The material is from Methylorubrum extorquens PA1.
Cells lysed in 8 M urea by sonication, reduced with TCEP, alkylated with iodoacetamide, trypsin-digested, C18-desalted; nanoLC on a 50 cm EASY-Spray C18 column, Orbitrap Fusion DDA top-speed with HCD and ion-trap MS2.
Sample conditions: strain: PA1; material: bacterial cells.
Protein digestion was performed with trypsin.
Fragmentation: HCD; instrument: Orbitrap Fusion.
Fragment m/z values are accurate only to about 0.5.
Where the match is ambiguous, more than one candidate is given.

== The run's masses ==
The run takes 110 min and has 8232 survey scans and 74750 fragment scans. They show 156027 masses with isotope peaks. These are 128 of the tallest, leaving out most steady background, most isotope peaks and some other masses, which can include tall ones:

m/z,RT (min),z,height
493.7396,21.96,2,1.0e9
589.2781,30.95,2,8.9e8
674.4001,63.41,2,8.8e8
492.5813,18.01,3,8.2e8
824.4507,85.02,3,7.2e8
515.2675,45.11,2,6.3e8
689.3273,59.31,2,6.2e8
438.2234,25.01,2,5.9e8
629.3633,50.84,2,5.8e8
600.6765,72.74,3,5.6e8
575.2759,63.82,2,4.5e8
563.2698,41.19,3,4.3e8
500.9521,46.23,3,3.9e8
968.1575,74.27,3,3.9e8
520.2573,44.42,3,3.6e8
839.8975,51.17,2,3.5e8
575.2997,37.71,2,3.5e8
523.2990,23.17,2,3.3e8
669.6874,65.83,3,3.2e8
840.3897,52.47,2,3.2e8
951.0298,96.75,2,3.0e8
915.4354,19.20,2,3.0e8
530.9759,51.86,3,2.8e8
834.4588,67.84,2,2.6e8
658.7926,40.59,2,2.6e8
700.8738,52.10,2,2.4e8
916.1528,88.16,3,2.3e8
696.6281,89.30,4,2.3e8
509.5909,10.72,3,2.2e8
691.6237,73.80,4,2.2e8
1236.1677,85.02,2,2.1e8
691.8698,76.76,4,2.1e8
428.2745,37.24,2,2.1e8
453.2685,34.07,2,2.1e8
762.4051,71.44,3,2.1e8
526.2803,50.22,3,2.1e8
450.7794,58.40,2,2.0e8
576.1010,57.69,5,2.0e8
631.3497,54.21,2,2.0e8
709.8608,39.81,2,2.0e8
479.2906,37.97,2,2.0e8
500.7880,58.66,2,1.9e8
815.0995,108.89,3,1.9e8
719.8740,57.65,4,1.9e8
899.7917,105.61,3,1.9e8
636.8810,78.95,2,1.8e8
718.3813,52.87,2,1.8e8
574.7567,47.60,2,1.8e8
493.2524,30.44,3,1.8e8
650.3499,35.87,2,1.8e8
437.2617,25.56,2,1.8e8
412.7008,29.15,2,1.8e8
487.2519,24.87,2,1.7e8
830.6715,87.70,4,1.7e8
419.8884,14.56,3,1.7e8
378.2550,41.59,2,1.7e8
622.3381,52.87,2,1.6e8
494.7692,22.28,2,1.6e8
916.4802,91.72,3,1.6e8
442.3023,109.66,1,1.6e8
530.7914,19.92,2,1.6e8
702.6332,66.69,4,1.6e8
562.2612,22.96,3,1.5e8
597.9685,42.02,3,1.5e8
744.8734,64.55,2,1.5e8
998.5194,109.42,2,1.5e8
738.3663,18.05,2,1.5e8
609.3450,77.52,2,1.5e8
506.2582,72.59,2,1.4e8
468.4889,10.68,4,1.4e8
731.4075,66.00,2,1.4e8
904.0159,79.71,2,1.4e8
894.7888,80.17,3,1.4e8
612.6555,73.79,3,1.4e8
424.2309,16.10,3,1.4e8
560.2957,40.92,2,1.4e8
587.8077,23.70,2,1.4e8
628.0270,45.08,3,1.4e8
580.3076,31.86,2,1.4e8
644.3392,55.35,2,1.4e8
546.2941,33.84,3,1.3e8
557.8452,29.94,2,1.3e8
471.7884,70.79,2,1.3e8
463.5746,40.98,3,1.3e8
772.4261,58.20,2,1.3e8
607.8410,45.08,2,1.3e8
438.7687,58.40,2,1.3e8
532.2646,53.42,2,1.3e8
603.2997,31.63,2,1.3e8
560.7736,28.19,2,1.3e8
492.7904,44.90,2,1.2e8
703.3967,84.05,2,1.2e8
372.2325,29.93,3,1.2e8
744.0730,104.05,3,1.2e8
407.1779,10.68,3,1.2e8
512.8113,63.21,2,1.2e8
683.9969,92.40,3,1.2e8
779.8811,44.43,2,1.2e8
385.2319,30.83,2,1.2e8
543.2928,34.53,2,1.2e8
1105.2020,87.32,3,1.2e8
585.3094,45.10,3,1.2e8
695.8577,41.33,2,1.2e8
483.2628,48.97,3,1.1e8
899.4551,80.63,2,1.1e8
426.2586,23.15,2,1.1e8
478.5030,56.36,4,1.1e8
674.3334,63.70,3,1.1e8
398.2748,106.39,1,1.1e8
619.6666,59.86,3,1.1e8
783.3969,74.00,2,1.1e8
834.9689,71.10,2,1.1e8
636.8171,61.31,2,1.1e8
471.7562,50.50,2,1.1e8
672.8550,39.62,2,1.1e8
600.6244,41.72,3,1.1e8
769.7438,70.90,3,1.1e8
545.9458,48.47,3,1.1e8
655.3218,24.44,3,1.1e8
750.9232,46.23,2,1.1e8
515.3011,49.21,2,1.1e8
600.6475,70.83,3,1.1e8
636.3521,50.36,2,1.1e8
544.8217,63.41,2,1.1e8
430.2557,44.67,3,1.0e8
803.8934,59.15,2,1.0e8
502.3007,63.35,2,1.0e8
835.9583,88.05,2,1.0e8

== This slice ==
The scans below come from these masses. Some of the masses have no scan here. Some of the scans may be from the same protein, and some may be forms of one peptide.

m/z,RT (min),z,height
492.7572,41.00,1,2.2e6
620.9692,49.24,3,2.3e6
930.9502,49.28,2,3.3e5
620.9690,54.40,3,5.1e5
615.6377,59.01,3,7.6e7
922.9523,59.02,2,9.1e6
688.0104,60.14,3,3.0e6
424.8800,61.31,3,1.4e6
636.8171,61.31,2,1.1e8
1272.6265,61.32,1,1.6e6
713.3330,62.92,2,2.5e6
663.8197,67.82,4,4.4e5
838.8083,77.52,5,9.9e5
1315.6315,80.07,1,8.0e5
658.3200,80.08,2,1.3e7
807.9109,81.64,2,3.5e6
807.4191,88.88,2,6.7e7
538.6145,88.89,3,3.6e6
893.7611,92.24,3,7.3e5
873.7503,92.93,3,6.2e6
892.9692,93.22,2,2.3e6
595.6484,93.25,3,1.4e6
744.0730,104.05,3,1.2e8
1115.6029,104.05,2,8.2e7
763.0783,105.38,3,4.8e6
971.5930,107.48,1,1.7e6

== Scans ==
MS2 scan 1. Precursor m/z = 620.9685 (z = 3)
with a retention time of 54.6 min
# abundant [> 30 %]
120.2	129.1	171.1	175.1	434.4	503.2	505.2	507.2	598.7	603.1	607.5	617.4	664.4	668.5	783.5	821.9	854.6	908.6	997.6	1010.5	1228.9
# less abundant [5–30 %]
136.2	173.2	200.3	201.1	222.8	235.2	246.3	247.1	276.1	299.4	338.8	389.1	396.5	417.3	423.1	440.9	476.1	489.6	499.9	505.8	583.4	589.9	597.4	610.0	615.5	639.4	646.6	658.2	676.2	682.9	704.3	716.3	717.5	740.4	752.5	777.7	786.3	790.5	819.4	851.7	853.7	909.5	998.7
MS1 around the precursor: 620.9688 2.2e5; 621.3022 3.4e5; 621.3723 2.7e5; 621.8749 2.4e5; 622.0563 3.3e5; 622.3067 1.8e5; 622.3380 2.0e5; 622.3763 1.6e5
Identified fragments:
120.2 F immonium
129.1 a1
136.2 Y immonium
175.1 y1
200.3 b3^2+
276.1 y2
417.3 y4-NH3 or b7-H2O^2+
434.4 y4
505.2 y5
505.8 y10^2+
597.4 b11^2+
617.4 b5
668.5 y6
704.3 b6
783.5 y7
851.7 b7
854.6 y8
908.6 b8
909.5 b8 isotope
1010.5 y10
Putative IDs: {"RLEAM(ox)SFGVADYAASTR": 0.99}

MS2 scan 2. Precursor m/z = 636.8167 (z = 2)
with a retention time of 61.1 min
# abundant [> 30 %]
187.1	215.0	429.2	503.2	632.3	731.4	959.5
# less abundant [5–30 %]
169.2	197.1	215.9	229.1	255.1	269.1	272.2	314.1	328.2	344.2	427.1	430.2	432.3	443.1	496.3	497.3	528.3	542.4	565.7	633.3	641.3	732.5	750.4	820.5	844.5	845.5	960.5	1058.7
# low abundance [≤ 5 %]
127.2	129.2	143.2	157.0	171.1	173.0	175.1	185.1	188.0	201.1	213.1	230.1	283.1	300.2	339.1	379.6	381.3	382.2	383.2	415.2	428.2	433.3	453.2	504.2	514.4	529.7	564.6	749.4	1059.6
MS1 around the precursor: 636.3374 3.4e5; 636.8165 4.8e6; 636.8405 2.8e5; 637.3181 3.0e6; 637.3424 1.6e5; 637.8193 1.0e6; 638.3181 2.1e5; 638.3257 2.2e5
Identified fragments:
175.1 y1
187.1 a2
197.1 b2-H2O
215.0 b2
272.2 y2
314.1 b3
415.2 y3-NH3
429.2 b4
430.2 b4 isotope
432.3 y3
433.3 y3 isotope
503.2 y4
504.2 y4 isotope
542.4 b5
632.3 y5
633.3 y5 isotope
641.3 b6
731.4 y6
732.5 y6 isotope
844.5 y7
845.5 y7 isotope
959.5 y8
960.5 y8 isotope
1058.7 y9
1059.6 y9 isotope
Putative IDs: {"DVVDIVEAC(cam)PR": 0.99}

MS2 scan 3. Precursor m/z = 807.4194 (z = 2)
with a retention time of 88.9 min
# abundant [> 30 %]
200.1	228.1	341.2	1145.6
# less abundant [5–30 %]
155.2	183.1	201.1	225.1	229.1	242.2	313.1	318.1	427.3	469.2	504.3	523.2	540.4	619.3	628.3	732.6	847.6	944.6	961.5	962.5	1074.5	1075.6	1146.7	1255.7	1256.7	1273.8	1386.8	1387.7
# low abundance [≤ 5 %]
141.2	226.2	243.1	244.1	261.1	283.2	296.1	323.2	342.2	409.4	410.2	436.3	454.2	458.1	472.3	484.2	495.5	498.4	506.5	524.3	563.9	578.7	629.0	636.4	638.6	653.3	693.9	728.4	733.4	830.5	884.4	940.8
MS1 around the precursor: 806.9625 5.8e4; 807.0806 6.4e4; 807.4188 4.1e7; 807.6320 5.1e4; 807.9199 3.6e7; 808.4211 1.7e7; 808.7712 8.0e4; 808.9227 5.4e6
Identified fragments:
200.1 a2
228.1 b2
244.1 y2-NH3
261.1 y2
313.1 a3
318.1 y3
323.2 b3-H2O
341.2 b3
469.2 b4
504.3 y4
523.2 b5-NH3
540.4 b5
619.3 y5
636.4 b6-NH3
653.3 b6
693.9 y12^2+
732.6 y6
830.5 y7-NH3
847.6 y7
944.6 y8-NH3
961.5 y8
962.5 y8 isotope
1074.5 y9
1075.6 y9 isotope
1145.6 y10
1146.7 y10 isotope
1255.7 y11-H2O
1256.7 y11-NH3
1273.8 y11
1386.8 y12
1387.7 y12 isotope
Putative IDs: {"NIIQALNDLDWGNK": 0.99}

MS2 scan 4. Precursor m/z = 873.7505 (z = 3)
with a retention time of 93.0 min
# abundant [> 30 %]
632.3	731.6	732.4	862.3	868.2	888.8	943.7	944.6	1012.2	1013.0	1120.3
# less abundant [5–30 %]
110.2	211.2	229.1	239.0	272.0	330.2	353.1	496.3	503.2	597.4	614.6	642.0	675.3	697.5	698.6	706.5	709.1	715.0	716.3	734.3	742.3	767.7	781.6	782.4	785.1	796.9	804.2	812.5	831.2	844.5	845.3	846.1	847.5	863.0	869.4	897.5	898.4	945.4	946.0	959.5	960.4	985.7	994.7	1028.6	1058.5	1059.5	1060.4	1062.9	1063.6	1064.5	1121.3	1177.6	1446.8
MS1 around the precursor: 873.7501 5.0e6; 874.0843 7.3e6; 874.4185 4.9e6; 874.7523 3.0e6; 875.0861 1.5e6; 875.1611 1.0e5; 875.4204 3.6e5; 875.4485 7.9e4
Against scan 2, the neutral mass is about 1346.61 Da heavier. The peaks in common include scan 2's y4, y5, y7, y8 and y9.
Identified fragments:
110.2 H immonium
211.2 b2
496.3 b5
503.2 y4
597.4 b6
632.3 y5
675.3 y16^3+
709.1 y17^3+
715.0 y12^2+
731.6 b12^2+ or y6
734.3 b7
781.6 b13^2+
785.1 y19^3+
831.2 b14^2+
844.5 y7
862.3 y14^2+
888.8 b15^2+
897.5 b8
943.7 y15^2+
959.5 y8
985.7 b17-H2O^2+
994.7 b17^2+
1012.2 y16^2+
1028.6 b9
1058.5 y9
1062.9 y17^2+
1120.3 y18^2+
Putative IDs: {"IN(-nh3)GLDTHYMYRDVVDIVEAC(cam)PR": 0.70, "something else": 0.30}

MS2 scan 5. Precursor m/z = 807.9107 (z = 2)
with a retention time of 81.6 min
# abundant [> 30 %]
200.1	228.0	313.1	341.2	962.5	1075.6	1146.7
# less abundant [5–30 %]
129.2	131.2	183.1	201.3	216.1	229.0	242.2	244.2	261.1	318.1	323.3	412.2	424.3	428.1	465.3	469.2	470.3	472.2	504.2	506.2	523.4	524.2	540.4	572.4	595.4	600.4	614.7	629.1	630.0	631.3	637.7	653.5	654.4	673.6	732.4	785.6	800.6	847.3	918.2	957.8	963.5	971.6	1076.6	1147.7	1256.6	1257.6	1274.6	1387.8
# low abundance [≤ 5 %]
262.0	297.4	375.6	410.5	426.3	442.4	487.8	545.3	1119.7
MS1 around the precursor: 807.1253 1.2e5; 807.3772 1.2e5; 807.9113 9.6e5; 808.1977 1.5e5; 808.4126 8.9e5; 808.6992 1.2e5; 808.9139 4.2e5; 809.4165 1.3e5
Against scan 3, the neutral mass is about 0.98 Da heavier. Recurring here: that scan's b4, b5, b6, y2, y3, y4, y6 and y7.
Identified fragments:
129.2 y1-H2O
200.1 a2
228.0 b2
244.2 y2-NH3
261.1 y2
313.1 a3
318.1 y3
323.3 b3-H2O
341.2 b3
424.3 y7^2+
469.2 b4
504.2 y4
523.4 b5-NH3
524.2 b5-NH3 isotope
540.4 b5
629.1 y11-H2O^2+
653.5 b6
732.4 y6
847.3 y7
962.5 y8
963.5 y8 isotope
1075.6 y9
1076.6 y9 isotope
1146.7 y10
1147.7 y10 isotope
1256.6 y11-H2O
1257.6 y11-NH3
1274.6 y11
1387.8 y12
Putative IDs: {"NIIQALN(deam)DLDWGNK": 0.99}

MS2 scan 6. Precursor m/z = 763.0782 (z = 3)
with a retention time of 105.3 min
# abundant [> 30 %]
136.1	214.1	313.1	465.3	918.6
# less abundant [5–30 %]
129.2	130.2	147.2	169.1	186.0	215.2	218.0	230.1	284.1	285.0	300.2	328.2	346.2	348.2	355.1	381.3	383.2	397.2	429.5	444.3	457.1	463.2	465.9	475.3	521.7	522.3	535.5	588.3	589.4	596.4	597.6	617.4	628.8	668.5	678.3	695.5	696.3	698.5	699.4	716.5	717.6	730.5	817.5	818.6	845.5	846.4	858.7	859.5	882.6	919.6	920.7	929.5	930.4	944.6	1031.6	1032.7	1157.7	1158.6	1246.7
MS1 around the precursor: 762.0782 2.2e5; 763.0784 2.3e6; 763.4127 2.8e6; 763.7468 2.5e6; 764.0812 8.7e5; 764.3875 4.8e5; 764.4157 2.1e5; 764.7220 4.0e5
Identified fragments:
129.2 a1 or y1-H2O
136.1 Y immonium
147.2 y1
186.0 a2
214.1 b2
218.0 y2
313.1 b3
328.2 y3-H2O
346.2 y3
463.2 b5-H2O
465.3 b9^2+
475.3 y4
521.7 b10^2+
588.3 y5
589.4 y5 isotope
596.4 b6
628.8 b12^2+
695.5 b7
696.3 b7 isotope
698.5 y6-H2O
716.5 y6
717.6 y6 isotope
817.5 y7
818.6 y7 isotope
918.6 y8
919.6 y8 isotope
929.5 b9
930.4 b9 isotope
1031.6 y9
1032.7 y9 isotope
1157.7 b11
1158.6 b11 isotope
Putative IDs: {"(cam)-VGVPADVYAIDVLTTQIEQAK": 0.55, "something else": 0.45}

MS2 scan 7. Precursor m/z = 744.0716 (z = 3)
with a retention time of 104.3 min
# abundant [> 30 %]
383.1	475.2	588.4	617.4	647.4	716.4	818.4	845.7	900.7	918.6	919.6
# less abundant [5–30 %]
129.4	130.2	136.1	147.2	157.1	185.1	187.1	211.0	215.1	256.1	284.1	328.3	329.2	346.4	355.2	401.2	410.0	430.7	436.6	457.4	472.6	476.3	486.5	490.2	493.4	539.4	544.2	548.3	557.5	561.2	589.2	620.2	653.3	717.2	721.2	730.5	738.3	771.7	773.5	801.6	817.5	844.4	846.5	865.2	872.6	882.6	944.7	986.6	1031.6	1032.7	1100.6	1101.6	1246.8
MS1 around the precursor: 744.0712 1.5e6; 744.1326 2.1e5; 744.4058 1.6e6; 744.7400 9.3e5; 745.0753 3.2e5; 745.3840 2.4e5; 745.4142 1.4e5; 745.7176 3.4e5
Identified fragments:
136.1 Y immonium
147.2 y1
157.1 b2
256.1 b3
328.3 y3-H2O
329.2 y3-NH3
346.4 y3
457.4 y4-H2O
475.2 y4
476.3 y4 isotope
493.4 b10^2+
539.4 b6
588.4 y5
589.2 y5 isotope
716.4 y6
717.2 y6 isotope
738.3 precursor-H2O^3+
773.5 a8
801.6 b8
817.5 y7
872.6 b9
918.6 y8
919.6 y8 isotope
1031.6 y9
1100.6 b11
Putative IDs: {"VGVPADVYAIDVLTTQIEQAK": 0.99}

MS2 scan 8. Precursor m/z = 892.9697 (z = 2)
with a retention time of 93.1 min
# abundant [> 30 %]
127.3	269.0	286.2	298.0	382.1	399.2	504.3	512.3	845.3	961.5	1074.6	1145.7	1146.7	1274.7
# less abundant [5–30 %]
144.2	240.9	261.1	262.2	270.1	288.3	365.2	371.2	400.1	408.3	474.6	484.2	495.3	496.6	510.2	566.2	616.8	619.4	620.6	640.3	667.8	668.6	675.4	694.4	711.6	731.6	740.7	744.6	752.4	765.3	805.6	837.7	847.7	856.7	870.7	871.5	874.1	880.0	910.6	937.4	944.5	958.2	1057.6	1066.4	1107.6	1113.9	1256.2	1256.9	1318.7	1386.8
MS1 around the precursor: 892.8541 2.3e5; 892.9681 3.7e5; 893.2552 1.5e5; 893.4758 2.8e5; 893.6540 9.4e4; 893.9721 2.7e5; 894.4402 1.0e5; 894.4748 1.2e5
Against scan 3, this peptide measures about 171.10 Da heavier. The peaks in common include scan 3's y2, y4, y5, y8, y9, y10 and y12. Shifted by that mass: that scan's b2 to 399.2 (b3 here), b3 to 512.3 (b4 here), b5 to 711.6 (b6 here).
Identified fragments:
144.2 a1
261.1 y2
286.2 b2
371.2 a3
399.2 b3
400.1 b3 isotope
495.3 b4-NH3
504.3 y4
512.3 b4
619.4 y5
694.4 b6-NH3
711.6 b6
910.6 a8
944.5 y8-NH3
961.5 y8
1074.6 y9
1145.7 y10
1146.7 y10 isotope
1386.8 y12
Putative IDs: {"K(carb)NIIQALNDLDWGNK": 0.85, "something else": 0.15}

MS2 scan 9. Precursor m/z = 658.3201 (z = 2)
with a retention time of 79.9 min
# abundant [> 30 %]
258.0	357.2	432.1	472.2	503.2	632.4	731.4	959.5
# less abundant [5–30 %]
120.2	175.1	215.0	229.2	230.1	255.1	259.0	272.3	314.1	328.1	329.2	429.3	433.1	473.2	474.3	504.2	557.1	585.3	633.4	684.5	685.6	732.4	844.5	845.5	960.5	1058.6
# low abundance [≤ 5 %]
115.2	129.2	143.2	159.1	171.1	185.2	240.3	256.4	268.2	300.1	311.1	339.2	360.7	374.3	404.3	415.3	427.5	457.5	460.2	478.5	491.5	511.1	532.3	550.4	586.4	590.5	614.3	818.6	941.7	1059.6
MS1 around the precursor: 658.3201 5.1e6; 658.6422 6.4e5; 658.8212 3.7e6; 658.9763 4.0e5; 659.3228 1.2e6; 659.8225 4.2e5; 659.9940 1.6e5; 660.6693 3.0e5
Compared with scan 2, this peptide measures about 43.01 Da heavier. The peaks in common include that scan's y2, y3, y4, y5, y6, y7, y8 and y9. Moved by the same mass: scan 2's b2 to 258.0, b3 to 357.2, b4 to 472.2, b5 to 585.3, b6 to 684.5.
Identified fragments:
159.1 b1
175.1 y1
230.1 a2
240.3 b2-H2O
255.1 y2-NH3
258.0 b2
272.3 y2
339.2 b3-H2O
357.2 b3
415.3 y3-NH3
432.1 y3
433.1 y3 isotope
472.2 b4
473.2 b4 isotope
503.2 y4
504.2 y4 isotope
585.3 b5
586.4 b5 isotope
614.3 y5-H2O
632.4 y5
633.4 y5 isotope
684.5 b6
731.4 y6
732.4 y6 isotope
844.5 y7
845.5 y7 isotope
959.5 y8
960.5 y8 isotope
1058.6 y9
1059.6 y9 isotope
Putative IDs: {"(carb)-DVVDIVEAC(cam)PR": 0.90}

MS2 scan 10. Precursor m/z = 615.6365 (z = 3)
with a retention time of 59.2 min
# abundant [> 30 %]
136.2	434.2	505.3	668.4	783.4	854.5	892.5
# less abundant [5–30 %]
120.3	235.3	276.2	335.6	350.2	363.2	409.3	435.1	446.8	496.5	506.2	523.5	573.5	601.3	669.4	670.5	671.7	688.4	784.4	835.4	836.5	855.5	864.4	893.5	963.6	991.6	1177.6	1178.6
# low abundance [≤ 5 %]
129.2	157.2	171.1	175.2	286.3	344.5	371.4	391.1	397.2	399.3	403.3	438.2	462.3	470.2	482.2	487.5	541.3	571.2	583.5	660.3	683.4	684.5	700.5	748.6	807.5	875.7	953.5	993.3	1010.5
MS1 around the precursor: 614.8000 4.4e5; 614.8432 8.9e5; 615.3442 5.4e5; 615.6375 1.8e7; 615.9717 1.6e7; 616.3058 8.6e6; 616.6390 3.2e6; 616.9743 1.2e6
Against scan 1, this peptide measures about 16.00 Da lighter. Shared peaks include scan 1's y1, y2, y4, y5, y6, y7, y8 and y10. Shifted by that mass: that scan's b5 to 601.3, b7 to 835.4, b8 to 892.5.
Identified fragments:
120.3 F immonium
129.2 a1
136.2 Y immonium
157.2 y1-H2O
175.2 y1
276.2 y2
363.2 y3
399.3 b3
434.2 y4
435.1 y4 isotope
446.8 b8^2+
470.2 b4
496.5 b9^2+
505.3 y5
506.2 y5 isotope
601.3 b5
668.4 y6
669.4 y6 isotope
688.4 b6 or y13^2+
783.4 y7
784.4 y7 isotope
807.5 a7
835.4 b7
854.5 y8
855.5 y8 isotope
892.5 b8
893.5 b8 isotope
953.5 y9
991.6 b9
1010.5 y10
1177.6 b11
1178.6 b11 isotope
Putative IDs: {"RLEAMSFGVADYAASTR": 0.99}

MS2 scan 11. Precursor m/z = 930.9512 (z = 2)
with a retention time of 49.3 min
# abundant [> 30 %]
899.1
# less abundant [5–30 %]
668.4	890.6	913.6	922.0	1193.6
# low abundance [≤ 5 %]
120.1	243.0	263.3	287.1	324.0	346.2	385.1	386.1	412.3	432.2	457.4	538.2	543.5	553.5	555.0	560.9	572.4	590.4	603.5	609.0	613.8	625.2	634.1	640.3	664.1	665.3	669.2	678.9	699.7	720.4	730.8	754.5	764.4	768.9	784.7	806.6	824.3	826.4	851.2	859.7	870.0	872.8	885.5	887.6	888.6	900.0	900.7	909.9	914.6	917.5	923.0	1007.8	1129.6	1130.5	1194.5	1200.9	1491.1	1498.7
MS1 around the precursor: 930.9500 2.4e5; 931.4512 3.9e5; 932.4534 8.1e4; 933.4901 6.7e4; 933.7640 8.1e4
Identified fragments:
613.8 y12-H2O^2+
668.4 y6
669.2 y6 isotope
678.9 b12^2+
890.6 b8-H2O
922.0 precursor-H2O^2+
1193.6 b11
1194.5 b11 isotope
Putative IDs: {"RLEAM(ox)SFGVADYAASTR": 0.90}

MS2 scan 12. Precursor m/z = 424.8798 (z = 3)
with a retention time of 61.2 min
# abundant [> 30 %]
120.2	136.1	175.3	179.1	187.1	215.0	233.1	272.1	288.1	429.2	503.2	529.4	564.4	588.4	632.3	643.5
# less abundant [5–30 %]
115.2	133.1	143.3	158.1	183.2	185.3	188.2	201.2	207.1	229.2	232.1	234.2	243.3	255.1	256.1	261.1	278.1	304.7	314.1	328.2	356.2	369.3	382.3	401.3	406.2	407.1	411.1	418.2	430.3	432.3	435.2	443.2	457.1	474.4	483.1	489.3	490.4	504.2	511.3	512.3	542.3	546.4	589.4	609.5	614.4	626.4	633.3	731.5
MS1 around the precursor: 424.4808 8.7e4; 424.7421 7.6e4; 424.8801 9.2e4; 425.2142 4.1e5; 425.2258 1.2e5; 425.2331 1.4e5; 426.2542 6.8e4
The same neutral mass as scan 2, in a different charge state and at about the same time. The peaks in common include scan 2's b4, b5, y1, y2, y3, y4, y5 and y6.
Identified fragments:
175.3 y1
187.1 a2
215.0 b2
255.1 y2-NH3
272.1 y2
314.1 b3
411.1 b4-H2O
429.2 b4
430.3 b4 isotope
432.3 y3
503.2 y4
504.2 y4 isotope
542.3 b5
632.3 y5
633.3 y5 isotope
731.5 y6
Putative IDs: {"DVVDIVEAC(cam)PR": 0.99}

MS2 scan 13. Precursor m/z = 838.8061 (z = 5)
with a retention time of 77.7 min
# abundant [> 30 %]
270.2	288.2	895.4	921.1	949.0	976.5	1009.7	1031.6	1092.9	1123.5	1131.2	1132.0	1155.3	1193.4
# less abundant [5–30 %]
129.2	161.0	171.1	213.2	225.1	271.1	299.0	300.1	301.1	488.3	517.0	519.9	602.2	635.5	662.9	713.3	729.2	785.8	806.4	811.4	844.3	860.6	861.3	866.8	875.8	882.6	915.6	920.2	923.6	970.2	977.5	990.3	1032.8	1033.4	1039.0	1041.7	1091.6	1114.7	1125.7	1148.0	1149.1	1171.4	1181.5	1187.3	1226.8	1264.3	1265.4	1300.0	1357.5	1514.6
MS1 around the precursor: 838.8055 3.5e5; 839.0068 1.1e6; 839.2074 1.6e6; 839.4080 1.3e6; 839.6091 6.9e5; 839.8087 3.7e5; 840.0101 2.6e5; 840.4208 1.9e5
Identified fragments:
171.1 b2-H2O
270.2 b3-H2O
288.2 b3
488.3 y4
635.5 y5
785.8 y19^3+
866.8 y21^3+
915.6 b10
976.5 y24^3+
1031.6 y8
1032.8 y8 isotope
1092.9 y27^3+
1131.2 y28^3+
1193.4 y30^3+
Putative IDs: {"STVIGGVN(deam)ADYSVLTDKDEAGNRQTHWQDPWLFAQNR": 0.50, "STVIGGVNADYSVLTDKDEAGN(deam)RQTHWQDPWLFAQNR": 0.15, "STVIGGVNADYSVLTDKDEAGNRQ(deam)THWQDPWLFAQNR": 0.05, "STVIGGVNADYSVLTDKDEAGNRQTHWQ(deam)DPWLFAQNR": 0.05, "something else": 0.25}
The doubt is over which residue is modified.

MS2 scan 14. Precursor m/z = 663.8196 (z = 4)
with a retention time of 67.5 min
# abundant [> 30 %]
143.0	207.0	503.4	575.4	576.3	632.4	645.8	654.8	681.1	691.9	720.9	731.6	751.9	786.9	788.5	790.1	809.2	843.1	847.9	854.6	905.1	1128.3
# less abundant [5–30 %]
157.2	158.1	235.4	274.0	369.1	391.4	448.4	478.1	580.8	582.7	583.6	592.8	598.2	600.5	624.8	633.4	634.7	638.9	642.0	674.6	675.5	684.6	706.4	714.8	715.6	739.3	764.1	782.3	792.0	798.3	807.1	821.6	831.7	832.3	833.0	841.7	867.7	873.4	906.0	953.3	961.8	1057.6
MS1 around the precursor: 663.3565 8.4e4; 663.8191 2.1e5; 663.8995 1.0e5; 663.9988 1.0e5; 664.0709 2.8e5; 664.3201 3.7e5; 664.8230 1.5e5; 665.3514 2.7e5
Against scan 2, the neutral mass is about 1379.63 Da heavier. Recurring here: scan 2's y4, y5 and y6.
Identified fragments:
157.2 y1-H2O
503.4 y4
580.8 y14^3+
632.4 y5
633.4 y5 isotope
674.6 b17^3+ or y16-H2O^3+
714.8 y12^2+
731.6 y6
798.3 b13^2+
809.2 y20^3+
847.9 b14^2+
905.1 b15^2+
961.8 b16^2+
1128.3 y18^2+
Putative IDs: {"INGLDTHYM(ox)YRDVVDIVEAC(cam)PR": 0.98}

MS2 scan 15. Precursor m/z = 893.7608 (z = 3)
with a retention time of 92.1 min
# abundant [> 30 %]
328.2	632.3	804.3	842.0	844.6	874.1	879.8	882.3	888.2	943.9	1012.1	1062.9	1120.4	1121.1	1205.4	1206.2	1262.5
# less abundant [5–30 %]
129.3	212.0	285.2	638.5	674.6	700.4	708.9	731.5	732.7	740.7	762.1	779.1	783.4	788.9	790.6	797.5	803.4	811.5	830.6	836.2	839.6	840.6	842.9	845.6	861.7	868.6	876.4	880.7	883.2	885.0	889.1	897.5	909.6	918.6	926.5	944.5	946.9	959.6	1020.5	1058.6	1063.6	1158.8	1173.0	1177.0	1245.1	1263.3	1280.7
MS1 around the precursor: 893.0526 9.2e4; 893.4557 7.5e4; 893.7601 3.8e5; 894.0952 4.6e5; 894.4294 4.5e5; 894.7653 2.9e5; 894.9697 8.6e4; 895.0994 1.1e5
Compared with scan 9, the neutral mass is about 1363.63 Da heavier. Shared peaks include that scan's y5, y6, y7, y8 and y9.
Identified fragments:
129.3 a1
328.2 b3
632.3 y5
708.9 y17^3+
731.5 y6
762.1 b12^2+
811.5 b13^2+
842.0 y21^3+
844.6 y7
845.6 y7 isotope
888.2 precursor-H2O^3+
909.6 b15-H2O^2+
918.6 b15^2+
943.9 y15^2+
959.6 y8
1012.1 y16^2+
1058.6 y9
1062.9 y17^2+
1120.4 y18^2+
1177.0 y19^2+
1205.4 y20^2+
1262.5 y21^2+
Putative IDs: {"(carb)-INGLDTHYMYRDVVDIVEAC(cam)PR": 0.80, "something else": 0.20}

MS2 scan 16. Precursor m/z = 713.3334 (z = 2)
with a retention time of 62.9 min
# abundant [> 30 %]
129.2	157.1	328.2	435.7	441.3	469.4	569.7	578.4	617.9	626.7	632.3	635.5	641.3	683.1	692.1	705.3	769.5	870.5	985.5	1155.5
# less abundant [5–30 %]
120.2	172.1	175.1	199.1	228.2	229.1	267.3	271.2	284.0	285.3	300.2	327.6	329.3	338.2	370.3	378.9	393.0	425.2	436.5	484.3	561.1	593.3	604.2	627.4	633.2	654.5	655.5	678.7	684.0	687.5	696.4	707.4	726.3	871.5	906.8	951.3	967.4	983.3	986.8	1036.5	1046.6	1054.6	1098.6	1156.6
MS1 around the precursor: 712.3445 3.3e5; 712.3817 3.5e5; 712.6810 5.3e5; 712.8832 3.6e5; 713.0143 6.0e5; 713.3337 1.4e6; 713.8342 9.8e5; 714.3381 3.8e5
Identified fragments:
129.2 a1
157.1 b1
175.1 y1
271.2 b2
300.2 a3
328.2 b3
338.2 y2
435.7 y6^2+
441.3 b4
469.4 y3
578.4 y9^2+
632.3 y4
633.2 y4 isotope
635.5 y10^2+
769.5 y5
870.5 y6
871.5 y6 isotope
967.4 y7-H2O
985.5 y7
1098.6 y8
1155.5 y9
1156.6 y9 isotope
Putative IDs: {"(carb)-INGLDTHYMYR": 0.90}

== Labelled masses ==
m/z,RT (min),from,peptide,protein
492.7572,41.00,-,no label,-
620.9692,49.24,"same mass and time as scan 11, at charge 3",RLEAM(ox)SFGVADYAASTR,mclA
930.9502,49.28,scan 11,RLEAM(ox)SFGVADYAASTR,mclA
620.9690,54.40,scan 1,RLEAM(ox)SFGVADYAASTR,mclA
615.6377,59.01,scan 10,RLEAMSFGVADYAASTR,mclA
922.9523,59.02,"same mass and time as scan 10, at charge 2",RLEAMSFGVADYAASTR,mclA
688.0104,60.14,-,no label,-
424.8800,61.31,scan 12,DVVDIVEAC(cam)PR,mclA
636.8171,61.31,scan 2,DVVDIVEAC(cam)PR,mclA
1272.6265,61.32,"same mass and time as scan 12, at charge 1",DVVDIVEAC(cam)PR,mclA
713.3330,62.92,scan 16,(carb)-INGLDTHYMYR,mclA
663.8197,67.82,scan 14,INGLDTHYM(ox)YRDVVDIVEAC(cam)PR,mclA
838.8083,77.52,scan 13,STVIGGVN(deam)ADYSVLTDKDEAGNRQTHWQDPWLFAQNR (uncertain),"mclA, if the peptide is right"
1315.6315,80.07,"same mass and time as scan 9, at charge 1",(carb)-DVVDIVEAC(cam)PR,mclA
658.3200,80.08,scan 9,(carb)-DVVDIVEAC(cam)PR,mclA
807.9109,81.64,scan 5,NIIQALN(deam)DLDWGNK,mclA
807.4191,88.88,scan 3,NIIQALNDLDWGNK,mclA
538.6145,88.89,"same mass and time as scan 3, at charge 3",NIIQALNDLDWGNK,mclA
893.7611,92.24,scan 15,(carb)-INGLDTHYMYRDVVDIVEAC(cam)PR (uncertain),"mclA, if the peptide is right"
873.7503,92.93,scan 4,IN(-nh3)GLDTHYMYRDVVDIVEAC(cam)PR (uncertain),"mclA, if the peptide is right"
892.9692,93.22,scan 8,K(carb)NIIQALNDLDWGNK,mclA
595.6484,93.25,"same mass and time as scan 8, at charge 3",K(carb)NIIQALNDLDWGNK,mclA
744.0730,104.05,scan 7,VGVPADVYAIDVLTTQIEQAK,mclA
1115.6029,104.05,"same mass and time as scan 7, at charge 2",VGVPADVYAIDVLTTQIEQAK,mclA
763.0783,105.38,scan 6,(cam)-VGVPADVYAIDVLTTQIEQAK (uncertain),"mclA, if the peptide is right"
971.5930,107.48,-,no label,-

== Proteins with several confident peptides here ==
- Scans 1, 2, 3, 5, 7, 8, 9, 10, 11, 12, 14 and 16: 7 peptides of CoA ester lyase (mclA, P71503, Methylorubrum extorquens). These scans cover residues 57-71, 77-98, 107-127 and 157-173 of its 324 residues. Scans 4, 6, 13 and 15 may belong here too.